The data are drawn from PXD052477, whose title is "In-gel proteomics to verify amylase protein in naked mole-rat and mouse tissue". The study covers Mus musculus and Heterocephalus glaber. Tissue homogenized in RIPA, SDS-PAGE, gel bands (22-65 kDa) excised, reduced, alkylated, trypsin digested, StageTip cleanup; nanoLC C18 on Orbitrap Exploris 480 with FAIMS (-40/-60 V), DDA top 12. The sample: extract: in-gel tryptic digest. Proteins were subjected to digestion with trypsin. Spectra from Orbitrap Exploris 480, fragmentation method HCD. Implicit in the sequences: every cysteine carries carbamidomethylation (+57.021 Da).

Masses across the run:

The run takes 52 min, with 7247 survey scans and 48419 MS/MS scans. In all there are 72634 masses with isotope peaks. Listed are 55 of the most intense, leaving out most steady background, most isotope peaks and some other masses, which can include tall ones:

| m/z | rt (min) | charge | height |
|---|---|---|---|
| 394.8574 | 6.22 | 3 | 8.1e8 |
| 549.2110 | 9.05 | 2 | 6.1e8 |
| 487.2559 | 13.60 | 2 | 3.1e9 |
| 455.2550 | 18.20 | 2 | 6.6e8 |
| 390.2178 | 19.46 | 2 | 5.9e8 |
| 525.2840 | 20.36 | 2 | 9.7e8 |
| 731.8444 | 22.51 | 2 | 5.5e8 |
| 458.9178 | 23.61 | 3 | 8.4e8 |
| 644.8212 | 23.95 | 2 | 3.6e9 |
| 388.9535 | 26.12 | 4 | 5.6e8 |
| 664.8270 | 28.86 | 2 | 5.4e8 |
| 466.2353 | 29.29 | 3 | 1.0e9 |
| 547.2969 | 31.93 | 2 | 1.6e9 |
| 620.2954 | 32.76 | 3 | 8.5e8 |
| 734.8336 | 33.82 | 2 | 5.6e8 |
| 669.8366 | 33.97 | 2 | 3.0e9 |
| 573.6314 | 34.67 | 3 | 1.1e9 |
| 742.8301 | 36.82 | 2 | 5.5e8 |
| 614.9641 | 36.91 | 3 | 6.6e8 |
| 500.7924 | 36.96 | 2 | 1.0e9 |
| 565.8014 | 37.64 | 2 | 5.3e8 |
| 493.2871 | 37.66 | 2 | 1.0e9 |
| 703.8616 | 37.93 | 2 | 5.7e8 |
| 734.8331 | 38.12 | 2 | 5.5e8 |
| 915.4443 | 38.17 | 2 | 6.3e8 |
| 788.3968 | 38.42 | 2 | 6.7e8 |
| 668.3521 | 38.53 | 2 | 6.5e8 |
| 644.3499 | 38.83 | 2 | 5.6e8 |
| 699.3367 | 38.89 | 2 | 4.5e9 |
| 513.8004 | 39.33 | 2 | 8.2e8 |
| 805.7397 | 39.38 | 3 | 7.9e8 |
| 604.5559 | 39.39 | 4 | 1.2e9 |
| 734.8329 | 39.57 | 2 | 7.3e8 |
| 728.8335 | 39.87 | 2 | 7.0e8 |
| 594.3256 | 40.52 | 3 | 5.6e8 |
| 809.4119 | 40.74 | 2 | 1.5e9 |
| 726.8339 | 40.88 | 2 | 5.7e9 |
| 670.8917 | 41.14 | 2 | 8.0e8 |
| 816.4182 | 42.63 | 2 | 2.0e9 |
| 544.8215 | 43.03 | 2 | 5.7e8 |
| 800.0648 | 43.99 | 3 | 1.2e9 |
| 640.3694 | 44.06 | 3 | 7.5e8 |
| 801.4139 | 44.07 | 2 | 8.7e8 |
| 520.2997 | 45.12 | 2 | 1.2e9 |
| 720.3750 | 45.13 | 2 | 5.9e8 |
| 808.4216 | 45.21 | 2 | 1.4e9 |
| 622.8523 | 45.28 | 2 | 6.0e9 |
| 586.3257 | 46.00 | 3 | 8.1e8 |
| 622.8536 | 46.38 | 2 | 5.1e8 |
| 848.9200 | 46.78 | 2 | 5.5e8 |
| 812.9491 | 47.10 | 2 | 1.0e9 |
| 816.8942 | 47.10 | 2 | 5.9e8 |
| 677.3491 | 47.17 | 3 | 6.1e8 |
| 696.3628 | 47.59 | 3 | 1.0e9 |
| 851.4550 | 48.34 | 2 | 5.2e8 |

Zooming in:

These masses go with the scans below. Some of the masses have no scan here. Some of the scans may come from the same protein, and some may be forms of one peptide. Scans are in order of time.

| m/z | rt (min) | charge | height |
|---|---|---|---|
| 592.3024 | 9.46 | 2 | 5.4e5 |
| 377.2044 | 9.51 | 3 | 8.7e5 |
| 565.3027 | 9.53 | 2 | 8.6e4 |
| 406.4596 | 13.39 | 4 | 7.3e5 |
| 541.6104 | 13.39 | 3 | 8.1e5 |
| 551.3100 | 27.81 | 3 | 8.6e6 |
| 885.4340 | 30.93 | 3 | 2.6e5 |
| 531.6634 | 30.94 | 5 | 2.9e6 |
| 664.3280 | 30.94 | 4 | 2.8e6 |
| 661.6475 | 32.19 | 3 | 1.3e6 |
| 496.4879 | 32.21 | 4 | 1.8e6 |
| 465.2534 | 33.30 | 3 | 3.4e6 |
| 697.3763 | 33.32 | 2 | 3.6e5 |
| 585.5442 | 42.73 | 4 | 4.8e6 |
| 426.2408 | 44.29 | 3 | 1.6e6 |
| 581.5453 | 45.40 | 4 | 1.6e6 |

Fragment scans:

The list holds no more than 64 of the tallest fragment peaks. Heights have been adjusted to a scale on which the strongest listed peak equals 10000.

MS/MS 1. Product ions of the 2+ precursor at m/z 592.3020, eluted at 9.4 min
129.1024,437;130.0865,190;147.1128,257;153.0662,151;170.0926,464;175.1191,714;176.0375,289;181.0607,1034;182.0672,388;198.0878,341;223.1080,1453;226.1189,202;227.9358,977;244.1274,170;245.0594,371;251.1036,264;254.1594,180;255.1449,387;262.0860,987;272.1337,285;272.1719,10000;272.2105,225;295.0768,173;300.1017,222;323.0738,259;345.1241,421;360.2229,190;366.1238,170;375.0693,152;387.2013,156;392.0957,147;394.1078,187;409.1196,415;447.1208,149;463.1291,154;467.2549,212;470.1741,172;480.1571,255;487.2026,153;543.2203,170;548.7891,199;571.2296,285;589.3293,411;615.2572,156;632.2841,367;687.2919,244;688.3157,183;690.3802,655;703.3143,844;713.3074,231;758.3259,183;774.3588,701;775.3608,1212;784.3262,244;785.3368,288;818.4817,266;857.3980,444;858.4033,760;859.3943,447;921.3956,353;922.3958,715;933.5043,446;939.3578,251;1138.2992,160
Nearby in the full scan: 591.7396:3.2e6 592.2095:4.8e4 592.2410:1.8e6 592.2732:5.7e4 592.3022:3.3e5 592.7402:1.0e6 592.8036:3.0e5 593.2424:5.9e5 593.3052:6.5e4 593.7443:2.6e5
Peptide call: SYDKTTQNVK
How sure: 0.99
Next best: -
Fragment assignments:
129.1024,437 (y1-H2O);130.0865,190 (y1-NH3);147.1128,257 (y1);153.0662,151 (unknown);170.0926,464 (unknown);175.1191,714 (unknown);176.0375,289 (unknown);181.0607,1034 (unknown);182.0672,388 (unknown);198.0878,341 (unknown);223.1080,1453 (a2);226.1189,202 (unknown);227.9358,977 (unknown);244.1274,170 (unknown);245.0594,371 (unknown);251.1036,264 (b2);254.1594,180 (unknown);255.1449,387 (unknown);262.0860,987 (unknown);272.1337,285 (unknown);272.1719,10000 (unknown);272.2105,225 (unknown);295.0768,173 (unknown);300.1017,222 (unknown);323.0738,259 (unknown);345.1241,421 (unknown);360.2229,190 (y3);366.1238,170 (b3);375.0693,152 (unknown);387.2013,156 (unknown);392.0957,147 (unknown);394.1078,187 (unknown);409.1196,415 (unknown);447.1208,149 (unknown);463.1291,154 (unknown);467.2549,212 (y8++);470.1741,172 (unknown);480.1571,255 (unknown);487.2026,153 (unknown);543.2203,170 (unknown);548.7891,199 (y9++);571.2296,285 (unknown);589.3293,411 (y5);615.2572,156 (unknown);632.2841,367 (unknown);687.2919,244 (unknown);688.3157,183 (unknown);690.3802,655 (y6);703.3143,844 (unknown);713.3074,231 (unknown);758.3259,183 (unknown);774.3588,701 (unknown);775.3608,1212 (unknown);784.3262,244 (unknown);785.3368,288 (unknown);818.4817,266 (y7);857.3980,444 (unknown);858.4033,760 (unknown);859.3943,447 (unknown);921.3956,353 (b8-NH3);922.3958,715 (unknown);933.5043,446 (y8);939.3578,251 (unknown);1138.2992,160 (unknown)

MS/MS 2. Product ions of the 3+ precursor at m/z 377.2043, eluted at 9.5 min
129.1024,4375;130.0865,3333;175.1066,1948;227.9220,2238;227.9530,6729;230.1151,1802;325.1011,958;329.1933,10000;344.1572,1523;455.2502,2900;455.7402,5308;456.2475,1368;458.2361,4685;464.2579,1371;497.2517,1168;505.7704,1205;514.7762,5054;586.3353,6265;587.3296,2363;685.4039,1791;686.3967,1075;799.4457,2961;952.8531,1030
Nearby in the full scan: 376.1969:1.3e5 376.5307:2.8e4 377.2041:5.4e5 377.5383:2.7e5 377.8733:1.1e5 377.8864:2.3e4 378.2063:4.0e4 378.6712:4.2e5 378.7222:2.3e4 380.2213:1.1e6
Peptide call: TTQNVKEPGR
How sure: 0.99
Next best: -
Fragment assignments:
129.1024,4375 (unknown);130.0865,3333 (unknown);175.1066,1948 (a2);227.9220,2238 (unknown);227.9530,6729 (unknown);230.1151,1802 (internal TQ);325.1011,958 (unknown);329.1933,10000 (y3);344.1572,1523 (internal TQN);455.2502,2900 (y8-H2O++);455.7402,5308 (y8-NH3++);456.2475,1368 (unknown);458.2361,4685 (y4);464.2579,1371 (y8++);497.2517,1168 (unknown);505.7704,1205 (y9-H2O++);514.7762,5054 (y9++);586.3353,6265 (y5);587.3296,2363 (unknown);685.4039,1791 (y6);686.3967,1075 (unknown);799.4457,2961 (y7);952.8531,1030 (unknown)

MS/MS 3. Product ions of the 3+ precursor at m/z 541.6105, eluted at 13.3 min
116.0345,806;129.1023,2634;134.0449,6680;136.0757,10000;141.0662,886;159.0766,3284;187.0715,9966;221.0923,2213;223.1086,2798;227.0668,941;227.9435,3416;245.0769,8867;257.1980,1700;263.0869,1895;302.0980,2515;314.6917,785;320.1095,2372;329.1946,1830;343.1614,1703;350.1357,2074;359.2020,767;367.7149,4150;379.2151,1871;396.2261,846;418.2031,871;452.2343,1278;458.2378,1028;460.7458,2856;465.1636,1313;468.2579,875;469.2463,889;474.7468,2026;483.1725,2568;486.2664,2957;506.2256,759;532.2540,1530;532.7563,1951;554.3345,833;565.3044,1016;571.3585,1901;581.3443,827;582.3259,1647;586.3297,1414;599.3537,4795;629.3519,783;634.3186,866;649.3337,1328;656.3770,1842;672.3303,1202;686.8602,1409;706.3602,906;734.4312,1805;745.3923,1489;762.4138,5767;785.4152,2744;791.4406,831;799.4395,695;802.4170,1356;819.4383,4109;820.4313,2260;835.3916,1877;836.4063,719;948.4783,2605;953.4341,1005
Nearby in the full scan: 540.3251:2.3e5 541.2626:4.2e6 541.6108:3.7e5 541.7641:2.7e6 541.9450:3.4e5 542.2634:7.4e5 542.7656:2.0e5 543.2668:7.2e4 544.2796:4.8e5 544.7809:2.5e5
Compared with scan 1, this peptide measures about 439.22 Da heavier. Shifted by that mass, divided by the ion's charge: that scan's y1 to 586.3297 (y5 here), y3 to 799.4395 (y7 here), y8++ to 686.8602 (y12++ here).
Peptide call: SYDKTTQNVKEPGR
How sure: 0.90
Next best: -
Fragment assignments:
116.0345,806 (unknown);129.1023,2634 (unknown);134.0449,6680 (unknown);136.0757,10000 (immonium Y);141.0662,886 (unknown);159.0766,3284 (unknown);187.0715,9966 (unknown);221.0923,2213 (unknown);223.1086,2798 (a2);227.0668,941 (unknown);227.9435,3416 (unknown);245.0769,8867 (unknown);257.1980,1700 (unknown);263.0869,1895 (unknown);302.0980,2515 (unknown);314.6917,785 (unknown);320.1095,2372 (unknown);329.1946,1830 (y3);343.1614,1703 (unknown);350.1357,2074 (unknown);359.2020,767 (unknown);367.7149,4150 (unknown);379.2151,1871 (unknown);396.2261,846 (unknown);418.2031,871 (unknown);452.2343,1278 (unknown);458.2378,1028 (y4);460.7458,2856 (unknown);465.1636,1313 (unknown);468.2579,875 (unknown);469.2463,889 (unknown);474.7468,2026 (unknown);483.1725,2568 (unknown);486.2664,2957 (unknown);506.2256,759 (unknown);532.2540,1530 (unknown);532.7563,1951 (unknown);554.3345,833 (unknown);565.3044,1016 (y10++);571.3585,1901 (unknown);581.3443,827 (unknown);582.3259,1647 (unknown);586.3297,1414 (y5);599.3537,4795 (unknown);629.3519,783 (y11++);634.3186,866 (unknown);649.3337,1328 (unknown);656.3770,1842 (unknown);672.3303,1202 (unknown);686.8602,1409 (y12++);706.3602,906 (unknown);734.4312,1805 (unknown);745.3923,1489 (unknown);762.4138,5767 (unknown);785.4152,2744 (unknown);791.4406,831 (unknown);799.4395,695 (y7);802.4170,1356 (unknown);819.4383,4109 (unknown);820.4313,2260 (unknown);835.3916,1877 (unknown);836.4063,719 (unknown);948.4783,2605 (unknown);953.4341,1005 (unknown)
Probable second peptide in the scan: KKNDIYGED/2 at m/z 541.26, with y1 134.0449, b2 257.1980, y2 263.0869, y3 320.1095, y4 483.1725, b4 486.2664, b5 599.3537, b6 762.4138, b7 819.4383, b8 948.4783

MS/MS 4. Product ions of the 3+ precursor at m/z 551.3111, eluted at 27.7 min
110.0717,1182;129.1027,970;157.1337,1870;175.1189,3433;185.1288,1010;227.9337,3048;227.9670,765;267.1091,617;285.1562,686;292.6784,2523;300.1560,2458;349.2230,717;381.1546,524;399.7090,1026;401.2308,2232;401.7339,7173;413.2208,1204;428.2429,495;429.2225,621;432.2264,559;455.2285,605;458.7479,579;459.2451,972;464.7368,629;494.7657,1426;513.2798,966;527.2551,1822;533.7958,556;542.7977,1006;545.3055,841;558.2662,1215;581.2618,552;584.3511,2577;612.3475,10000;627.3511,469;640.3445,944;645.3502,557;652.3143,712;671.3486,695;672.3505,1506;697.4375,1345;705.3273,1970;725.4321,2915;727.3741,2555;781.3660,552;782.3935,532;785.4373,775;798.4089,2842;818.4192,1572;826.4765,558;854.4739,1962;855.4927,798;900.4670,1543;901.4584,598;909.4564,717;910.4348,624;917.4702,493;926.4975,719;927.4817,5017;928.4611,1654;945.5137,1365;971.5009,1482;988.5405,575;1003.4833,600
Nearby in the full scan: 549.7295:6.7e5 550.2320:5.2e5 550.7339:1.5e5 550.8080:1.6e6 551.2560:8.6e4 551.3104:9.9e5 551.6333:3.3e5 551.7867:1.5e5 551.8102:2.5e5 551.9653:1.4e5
Peptide call: no reliable match
Several fragments fit a peptide of similar m/z: VGQICLEQR/2 at m/z 551.79, with y1 175.1189, b3 285.1562, y4 545.3055, b5 558.2662, y6 818.4192, b8 928.4611

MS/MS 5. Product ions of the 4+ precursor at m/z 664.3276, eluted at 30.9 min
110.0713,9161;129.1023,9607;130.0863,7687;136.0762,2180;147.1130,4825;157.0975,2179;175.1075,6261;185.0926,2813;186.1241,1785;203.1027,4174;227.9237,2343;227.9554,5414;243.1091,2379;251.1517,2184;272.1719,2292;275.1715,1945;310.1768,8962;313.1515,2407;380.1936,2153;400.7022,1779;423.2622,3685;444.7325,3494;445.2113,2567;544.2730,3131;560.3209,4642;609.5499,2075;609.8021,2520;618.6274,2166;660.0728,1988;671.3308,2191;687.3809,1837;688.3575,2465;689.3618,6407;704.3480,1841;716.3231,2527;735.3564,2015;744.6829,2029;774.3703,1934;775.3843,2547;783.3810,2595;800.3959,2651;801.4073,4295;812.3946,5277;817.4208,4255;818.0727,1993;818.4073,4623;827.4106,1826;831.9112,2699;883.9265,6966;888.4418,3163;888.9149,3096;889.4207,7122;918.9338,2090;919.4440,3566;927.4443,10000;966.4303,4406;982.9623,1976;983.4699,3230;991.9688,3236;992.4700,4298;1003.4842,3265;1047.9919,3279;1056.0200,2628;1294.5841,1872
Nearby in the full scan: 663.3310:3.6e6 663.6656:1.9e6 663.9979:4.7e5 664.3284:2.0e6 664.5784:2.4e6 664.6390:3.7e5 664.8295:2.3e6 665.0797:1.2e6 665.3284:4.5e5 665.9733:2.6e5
Peptide call: TTQNVKEPGRYTFEDAQEHIYK
How sure: 0.99
Next best: -
Fragment assignments:
110.0713,9161 (immonium H);129.1023,9607 (y1-H2O);130.0863,7687 (y1-NH3);136.0762,2180 (immonium Y);147.1130,4825 (y1);157.0975,2179 (unknown);175.1075,6261 (a2);185.0926,2813 (b2-H2O);186.1241,1785 (unknown);203.1027,4174 (b2);227.9237,2343 (unknown);227.9554,5414 (unknown);243.1091,2379 (internal QN);251.1517,2184 (internal HI);272.1719,2292 (unknown);275.1715,1945 (unknown);310.1768,8962 (y2);313.1515,2407 (b3-H2O);380.1936,2153 (internal EHI);400.7022,1779 (y6-NH3++);423.2622,3685 (y3);444.7325,3494 (y7++);445.2113,2567 (unknown);544.2730,3131 (b5);560.3209,4642 (y4);609.5499,2075 (unknown);609.8021,2520 (unknown);618.6274,2166 (y15+++);660.0728,1988 (prec-NH3++++);671.3308,2191 (unknown);687.3809,1837 (unknown);688.3575,2465 (b12++);689.3618,6407 (y5);704.3480,1841 (y17+++);716.3231,2527 (unknown);735.3564,2015 (unknown);744.6829,2029 (b19+++);774.3703,1934 (unknown);775.3843,2547 (y19+++);783.3810,2595 (unknown);800.3959,2651 (y6-NH3);801.4073,4295 (b7);812.3946,5277 (unknown);817.4208,4255 (y6);818.0727,1993 (y20+++);818.4073,4623 (y20+++ 13C);827.4106,1826 (unknown);831.9112,2699 (unknown);883.9265,6966 (b15++);888.4418,3163 (unknown);888.9149,3096 (unknown);889.4207,7122 (unknown);918.9338,2090 (y15-NH3++);919.4440,3566 (b16++);927.4443,10000 (y15++);966.4303,4406 (unknown);982.9623,1976 (y16-H2O++);983.4699,3230 (b17++);991.9688,3236 (y16++);992.4700,4298 (y16++ 13C);1003.4842,3265 (y8);1047.9919,3279 (b18++);1056.0200,2628 (y17++);1294.5841,1872 (unknown)

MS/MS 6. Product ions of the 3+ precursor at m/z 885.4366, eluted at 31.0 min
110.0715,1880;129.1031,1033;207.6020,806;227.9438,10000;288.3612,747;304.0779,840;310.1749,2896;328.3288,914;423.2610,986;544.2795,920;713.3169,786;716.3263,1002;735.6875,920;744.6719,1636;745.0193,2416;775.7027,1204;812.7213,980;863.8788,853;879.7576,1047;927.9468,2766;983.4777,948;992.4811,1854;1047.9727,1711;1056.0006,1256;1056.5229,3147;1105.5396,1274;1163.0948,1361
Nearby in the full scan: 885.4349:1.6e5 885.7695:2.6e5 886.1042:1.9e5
Same neutral mass as scan 5, in a different charge state and at about the same time. Shared peaks include that scan's b5, b17++, b18++, y2, y3 and y17++.
Peptide call: TTQNVKEPGRYTFEDAQEHIYK
How sure: 0.90
Next best: -
Fragment assignments:
110.0715,1880 (immonium H);129.1031,1033 (y1-H2O);207.6020,806 (unknown);227.9438,10000 (unknown);288.3612,747 (unknown);304.0779,840 (unknown);310.1749,2896 (y2);328.3288,914 (unknown);423.2610,986 (y3);544.2795,920 (b5);713.3169,786 (unknown);716.3263,1002 (unknown);735.6875,920 (unknown);744.6719,1636 (unknown);745.0193,2416 (unknown);775.7027,1204 (unknown);812.7213,980 (unknown);863.8788,853 (unknown);879.7576,1047 (prec-NH3+++);927.9468,2766 (unknown);983.4777,948 (b17++);992.4811,1854 (unknown);1047.9727,1711 (b18++);1056.0006,1256 (y17++);1056.5229,3147 (unknown);1105.5396,1274 (y18++);1163.0948,1361 (unknown)

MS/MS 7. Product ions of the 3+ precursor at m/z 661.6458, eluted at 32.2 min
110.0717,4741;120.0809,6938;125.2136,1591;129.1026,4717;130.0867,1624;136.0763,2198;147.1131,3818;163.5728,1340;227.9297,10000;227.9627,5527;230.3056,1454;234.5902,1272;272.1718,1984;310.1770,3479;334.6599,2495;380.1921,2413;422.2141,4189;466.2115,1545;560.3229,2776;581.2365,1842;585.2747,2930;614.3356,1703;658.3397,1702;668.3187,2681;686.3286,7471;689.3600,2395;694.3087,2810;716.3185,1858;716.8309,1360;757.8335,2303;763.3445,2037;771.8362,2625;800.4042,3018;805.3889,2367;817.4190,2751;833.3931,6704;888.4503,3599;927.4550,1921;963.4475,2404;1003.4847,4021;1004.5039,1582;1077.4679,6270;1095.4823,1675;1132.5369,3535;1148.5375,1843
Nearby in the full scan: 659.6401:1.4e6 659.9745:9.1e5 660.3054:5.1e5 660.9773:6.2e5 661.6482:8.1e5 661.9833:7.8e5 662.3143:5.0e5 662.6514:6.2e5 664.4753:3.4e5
Compared with scan 5, the neutral mass is about 671.37 Da lighter. Recurring here: scan 5's y1, y2, y4, y5, y6, y8 and y15++.
Peptide call: EPGRYTFEDAQEHIYK
How sure: 0.99
Next best: -
Fragment assignments:
110.0717,4741 (immonium H);120.0809,6938 (immonium F);125.2136,1591 (unknown);129.1026,4717 (y1-H2O);130.0867,1624 (y1-NH3);136.0763,2198 (immonium Y);147.1131,3818 (y1);163.5728,1340 (unknown);227.9297,10000 (unknown);227.9627,5527 (unknown);230.3056,1454 (unknown);234.5902,1272 (unknown);272.1718,1984 (unknown);310.1770,3479 (y2);334.6599,2495 (unknown);380.1921,2413 (internal EHI);422.2141,4189 (b4-H2O);466.2115,1545 (unknown);560.3229,2776 (y4);581.2365,1842 (unknown);585.2747,2930 (b5-H2O);614.3356,1703 (unknown);658.3397,1702 (unknown);668.3187,2681 (unknown);686.3286,7471 (b6-H2O);689.3600,2395 (y5);694.3087,2810 (unknown);716.3185,1858 (unknown);716.8309,1360 (unknown);757.8335,2303 (unknown);763.3445,2037 (y12-H2O++);771.8362,2625 (b13-H2O++);800.4042,3018 (y6-NH3);805.3889,2367 (unknown);817.4190,2751 (y6);833.3931,6704 (b7-H2O);888.4503,3599 (y7);927.4550,1921 (y15++);963.4475,2404 (unknown);1003.4847,4021 (y8);1004.5039,1582 (unknown);1077.4679,6270 (b9-H2O);1095.4823,1675 (b9);1132.5369,3535 (y9);1148.5375,1843 (unknown)

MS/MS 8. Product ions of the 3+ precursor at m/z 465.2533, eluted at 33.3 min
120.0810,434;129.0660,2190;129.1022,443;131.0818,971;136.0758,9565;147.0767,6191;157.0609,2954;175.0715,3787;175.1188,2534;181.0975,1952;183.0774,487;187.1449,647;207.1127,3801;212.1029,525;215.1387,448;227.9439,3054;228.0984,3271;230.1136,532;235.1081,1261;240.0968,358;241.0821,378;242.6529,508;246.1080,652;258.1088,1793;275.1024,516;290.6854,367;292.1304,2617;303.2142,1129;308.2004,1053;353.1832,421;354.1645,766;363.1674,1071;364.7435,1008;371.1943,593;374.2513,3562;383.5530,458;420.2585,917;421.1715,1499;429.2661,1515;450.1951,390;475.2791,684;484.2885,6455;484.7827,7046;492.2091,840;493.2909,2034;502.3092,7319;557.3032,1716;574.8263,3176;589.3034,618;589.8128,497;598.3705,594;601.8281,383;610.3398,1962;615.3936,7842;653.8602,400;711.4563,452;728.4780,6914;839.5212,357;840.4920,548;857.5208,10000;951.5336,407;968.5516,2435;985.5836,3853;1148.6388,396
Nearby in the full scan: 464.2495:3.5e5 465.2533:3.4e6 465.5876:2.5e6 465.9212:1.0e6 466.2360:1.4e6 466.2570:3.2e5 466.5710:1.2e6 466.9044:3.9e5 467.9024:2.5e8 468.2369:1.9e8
Peptide call: SSAYQELLQAKR
How sure: 0.99
Next best: -
Fragment assignments:
120.0810,434 (unknown);129.0660,2190 (unknown);129.1022,443 (unknown);131.0818,971 (unknown);136.0758,9565 (immonium Y);147.0767,6191 (a2);157.0609,2954 (b2-H2O);175.0715,3787 (b2);175.1188,2534 (y1);181.0975,1952 (unknown);183.0774,487 (unknown);187.1449,647 (unknown);207.1127,3801 (internal AY-CO);212.1029,525 (unknown);215.1387,448 (unknown);227.9439,3054 (unknown);228.0984,3271 (b3-H2O);230.1136,532 (internal QE-CO);235.1081,1261 (internal AY);240.0968,358 (internal QE-H2O);241.0821,378 (unknown);242.6529,508 (unknown);246.1080,652 (b3);258.1088,1793 (internal QE);275.1024,516 (unknown);290.6854,367 (unknown);292.1304,2617 (internal YQ);303.2142,1129 (y2);308.2004,1053 (y5++);353.1832,421 (internal QEL-H2O);354.1645,766 (unknown);363.1674,1071 (internal AYQ);364.7435,1008 (y6++);371.1943,593 (internal QEL);374.2513,3562 (y3);383.5530,458 (y9+++);420.2585,917 (y7-H2O++);421.1715,1499 (internal YQE);429.2661,1515 (y7++);450.1951,390 (internal SAYQ);475.2791,684 (unknown);484.2885,6455 (y8-H2O++);484.7827,7046 (y8-NH3++);492.2091,840 (internal AYQE);493.2909,2034 (y8++);502.3092,7319 (y4);557.3032,1716 (unknown);574.8263,3176 (y9++);589.3034,618 (unknown);589.8128,497 (unknown);598.3705,594 (y5-NH3);601.8281,383 (y10-NH3++);610.3398,1962 (y10++);615.3936,7842 (y5);653.8602,400 (y11++);711.4563,452 (y6-NH3);728.4780,6914 (y6);839.5212,357 (unknown);840.4920,548 (y7-NH3);857.5208,10000 (y7);951.5336,407 (unknown);968.5516,2435 (y8-NH3);985.5836,3853 (y8);1148.6388,396 (y9)

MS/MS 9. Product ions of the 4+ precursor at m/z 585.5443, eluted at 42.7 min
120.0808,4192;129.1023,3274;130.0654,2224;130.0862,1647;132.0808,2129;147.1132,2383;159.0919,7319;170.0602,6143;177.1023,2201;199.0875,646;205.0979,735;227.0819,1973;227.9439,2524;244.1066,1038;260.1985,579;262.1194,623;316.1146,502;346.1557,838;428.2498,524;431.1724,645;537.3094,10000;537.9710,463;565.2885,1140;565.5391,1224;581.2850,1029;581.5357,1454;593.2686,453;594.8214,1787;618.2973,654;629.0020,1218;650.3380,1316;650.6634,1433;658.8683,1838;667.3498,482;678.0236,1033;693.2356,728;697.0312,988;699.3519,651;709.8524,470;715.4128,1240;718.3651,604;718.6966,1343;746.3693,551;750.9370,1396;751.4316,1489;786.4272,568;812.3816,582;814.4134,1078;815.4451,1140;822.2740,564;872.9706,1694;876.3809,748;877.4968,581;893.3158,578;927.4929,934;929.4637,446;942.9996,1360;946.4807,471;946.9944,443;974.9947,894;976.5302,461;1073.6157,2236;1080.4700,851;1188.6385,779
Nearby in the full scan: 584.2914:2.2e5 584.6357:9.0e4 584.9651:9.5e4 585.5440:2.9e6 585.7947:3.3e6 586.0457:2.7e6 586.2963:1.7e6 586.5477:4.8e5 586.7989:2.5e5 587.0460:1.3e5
Peptide call: WGFGM(ox)DEALKDPVGREQFLK
How sure: 0.99
Next best: -
Fragment assignments:
120.0808,4192 (immonium F);129.1023,3274 (y1-H2O);130.0654,2224 (unknown);130.0862,1647 (y1-NH3);132.0808,2129 (unknown);147.1132,2383 (y1);159.0919,7319 (immonium W);170.0602,6143 (unknown);177.1023,2201 (internal GF-CO);199.0875,646 (unknown);205.0979,735 (internal GF);227.0819,1973 (unknown);227.9439,2524 (unknown);244.1066,1038 (b2);260.1985,579 (y2);262.1194,623 (internal GFG);316.1146,502 (internal DEA);346.1557,838 (unknown);428.2498,524 (internal ALKD);431.1724,645 (unknown);537.3094,10000 (y9++);537.9710,463 (unknown);565.2885,1140 (unknown);565.5391,1224 (unknown);581.2850,1029 (prec-NH3++++);581.5357,1454 (prec-NH3++++ 13C);593.2686,453 (unknown);594.8214,1787 (y10++);618.2973,654 (unknown);629.0020,1218 (unknown);650.3380,1316 (y17+++);650.6634,1433 (unknown);658.8683,1838 (y11++);667.3498,482 (internal PVGREQ);678.0236,1033 (unknown);693.2356,728 (unknown);697.0312,988 (unknown);699.3519,651 (y18+++);709.8524,470 (unknown);715.4128,1240 (y12++);718.3651,604 (y19+++);718.6966,1343 (y19+++ 13C);746.3693,551 (unknown);750.9370,1396 (y13++);751.4316,1489 (unknown);786.4272,568 (unknown);812.3816,582 (unknown);814.4134,1078 (unknown);815.4451,1140 (y14++);822.2740,564 (unknown);872.9706,1694 (y15++);876.3809,748 (unknown);877.4968,581 (y7);893.3158,578 (unknown);927.4929,934 (unknown);929.4637,446 (unknown);942.9996,1360 (y17-CH4SO++);946.4807,471 (y16++);946.9944,443 (unknown);974.9947,894 (y17++);976.5302,461 (unknown);1073.6157,2236 (y9);1080.4700,851 (unknown);1188.6385,779 (y10)

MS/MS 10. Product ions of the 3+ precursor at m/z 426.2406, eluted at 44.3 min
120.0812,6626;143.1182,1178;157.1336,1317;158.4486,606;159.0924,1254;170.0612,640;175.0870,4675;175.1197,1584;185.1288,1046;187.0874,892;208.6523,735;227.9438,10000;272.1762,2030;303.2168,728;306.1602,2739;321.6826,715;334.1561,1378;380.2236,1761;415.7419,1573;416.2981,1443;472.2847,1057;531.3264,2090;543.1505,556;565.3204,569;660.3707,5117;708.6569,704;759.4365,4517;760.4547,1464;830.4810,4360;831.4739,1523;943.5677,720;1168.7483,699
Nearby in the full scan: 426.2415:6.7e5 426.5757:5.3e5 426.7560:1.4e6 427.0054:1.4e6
Peptide call: FWLAVEDLKR
How sure: 0.99
Next best: -
Fragment assignments:
120.0812,6626 (immonium F);143.1182,1178 (unknown);157.1336,1317 (internal LA-CO);158.4486,606 (unknown);159.0924,1254 (immonium W);170.0612,640 (unknown);175.0870,4675 (unknown);175.1197,1584 (y1);185.1288,1046 (internal LA);187.0874,892 (unknown);208.6523,735 (y3++);227.9438,10000 (unknown);272.1762,2030 (unknown);303.2168,728 (y2);306.1602,2739 (a2);321.6826,715 (y5-H2O++);334.1561,1378 (b2);380.2236,1761 (y6++);415.7419,1573 (y7++);416.2981,1443 (y3);472.2847,1057 (y8++);531.3264,2090 (y4);543.1505,556 (unknown);565.3204,569 (y9++);660.3707,5117 (y5);708.6569,704 (unknown);759.4365,4517 (y6);760.4547,1464 (unknown);830.4810,4360 (y7);831.4739,1523 (unknown);943.5677,720 (y8);1168.7483,699 (unknown)

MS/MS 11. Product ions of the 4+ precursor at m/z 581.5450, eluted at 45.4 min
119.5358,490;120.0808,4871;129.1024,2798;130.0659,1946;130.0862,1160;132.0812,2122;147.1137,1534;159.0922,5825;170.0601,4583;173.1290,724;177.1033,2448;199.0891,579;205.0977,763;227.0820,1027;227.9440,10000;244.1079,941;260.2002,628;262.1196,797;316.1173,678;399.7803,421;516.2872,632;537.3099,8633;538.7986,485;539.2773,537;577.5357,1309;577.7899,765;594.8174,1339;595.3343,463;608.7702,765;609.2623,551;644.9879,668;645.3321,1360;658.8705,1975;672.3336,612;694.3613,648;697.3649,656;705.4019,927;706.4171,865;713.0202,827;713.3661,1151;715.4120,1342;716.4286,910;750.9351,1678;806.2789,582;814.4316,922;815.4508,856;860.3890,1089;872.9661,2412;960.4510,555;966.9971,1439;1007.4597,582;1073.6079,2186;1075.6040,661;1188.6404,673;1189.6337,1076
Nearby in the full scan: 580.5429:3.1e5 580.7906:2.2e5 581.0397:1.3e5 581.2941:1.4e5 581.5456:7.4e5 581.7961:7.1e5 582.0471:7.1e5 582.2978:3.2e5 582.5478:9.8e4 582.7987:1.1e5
Compared with scan 9, the neutral mass is about 16.00 Da lighter. The peaks in common include that scan's y9++, y10, y10++, y11++, y12++, y13++, y14++ and y15++. Moved by the same mass, divided by the ion's charge: that scan's y17++ to 966.9971, y19+++ to 713.0202.
Peptide call: WGFGMDEALKDPVGREQFLK
How sure: 0.99
Next best: -
Fragment assignments:
119.5358,490 (unknown);120.0808,4871 (immonium F);129.1024,2798 (y1-H2O);130.0659,1946 (unknown);130.0862,1160 (y1-NH3);132.0812,2122 (unknown);147.1137,1534 (y1);159.0922,5825 (immonium W);170.0601,4583 (unknown);173.1290,724 (unknown);177.1033,2448 (internal GF-CO);199.0891,579 (unknown);205.0977,763 (internal GF);227.0820,1027 (unknown);227.9440,10000 (unknown);244.1079,941 (b2);260.2002,628 (y2);262.1196,797 (internal GFG);316.1173,678 (unknown);399.7803,421 (unknown);516.2872,632 (unknown);537.3099,8633 (y9++);538.7986,485 (unknown);539.2773,537 (unknown);577.5357,1309 (unknown);577.7899,765 (unknown);594.8174,1339 (y10++);595.3343,463 (unknown);608.7702,765 (unknown);609.2623,551 (unknown);644.9879,668 (unknown);645.3321,1360 (unknown);658.8705,1975 (y11++);672.3336,612 (unknown);694.3613,648 (unknown);697.3649,656 (unknown);705.4019,927 (unknown);706.4171,865 (y12-H2O++);713.0202,827 (y19+++);713.3661,1151 (unknown);715.4120,1342 (y12++);716.4286,910 (unknown);750.9351,1678 (y13++);806.2789,582 (unknown);814.4316,922 (unknown);815.4508,856 (y14++);860.3890,1089 (unknown);872.9661,2412 (y15++);960.4510,555 (unknown);966.9971,1439 (y17++);1007.4597,582 (unknown);1073.6079,2186 (y9);1075.6040,661 (unknown);1188.6404,673 (y10);1189.6337,1076 (unknown)

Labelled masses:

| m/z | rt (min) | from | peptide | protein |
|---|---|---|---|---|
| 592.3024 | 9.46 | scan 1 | SYDKTTQNVK | Rgs7 |
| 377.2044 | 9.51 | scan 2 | TTQNVKEPGR | Rgs7 |
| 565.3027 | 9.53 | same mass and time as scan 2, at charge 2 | TTQNVKEPGR | Rgs7 |
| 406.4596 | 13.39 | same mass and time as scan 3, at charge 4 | SYDKTTQNVKEPGR | Rgs7 |
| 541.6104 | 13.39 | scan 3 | SYDKTTQNVKEPGR | Rgs7 |
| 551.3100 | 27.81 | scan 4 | no label | - |
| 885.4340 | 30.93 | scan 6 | TTQNVKEPGRYTFEDAQEHIYK | Rgs7 |
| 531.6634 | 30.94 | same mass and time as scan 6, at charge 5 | TTQNVKEPGRYTFEDAQEHIYK | Rgs7 |
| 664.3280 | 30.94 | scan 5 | TTQNVKEPGRYTFEDAQEHIYK | Rgs7 |
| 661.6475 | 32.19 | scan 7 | EPGRYTFEDAQEHIYK | Rgs7 |
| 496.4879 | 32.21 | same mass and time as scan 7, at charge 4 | EPGRYTFEDAQEHIYK | Rgs7 |
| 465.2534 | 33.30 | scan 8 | SSAYQELLQAKR | Rgs7 |
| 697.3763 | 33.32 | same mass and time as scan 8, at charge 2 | SSAYQELLQAKR | Rgs7 |
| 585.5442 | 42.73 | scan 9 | WGFGM(ox)DEALKDPVGREQFLK | Rgs7 |
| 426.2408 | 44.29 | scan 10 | FWLAVEDLKR | Rgs7 |
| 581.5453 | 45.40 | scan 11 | WGFGMDEALKDPVGREQFLK | Rgs7 |

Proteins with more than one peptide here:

- Scans 1, 2, 3, 5, 6, 7, 8, 9, 10 and 11: 8 peptides of Regulator of G-protein signaling 7 (Rgs7, O54829, Mus musculus). These scans cover residues 330-349, 362-371, 403-428 and 441-452 of its 469 residues.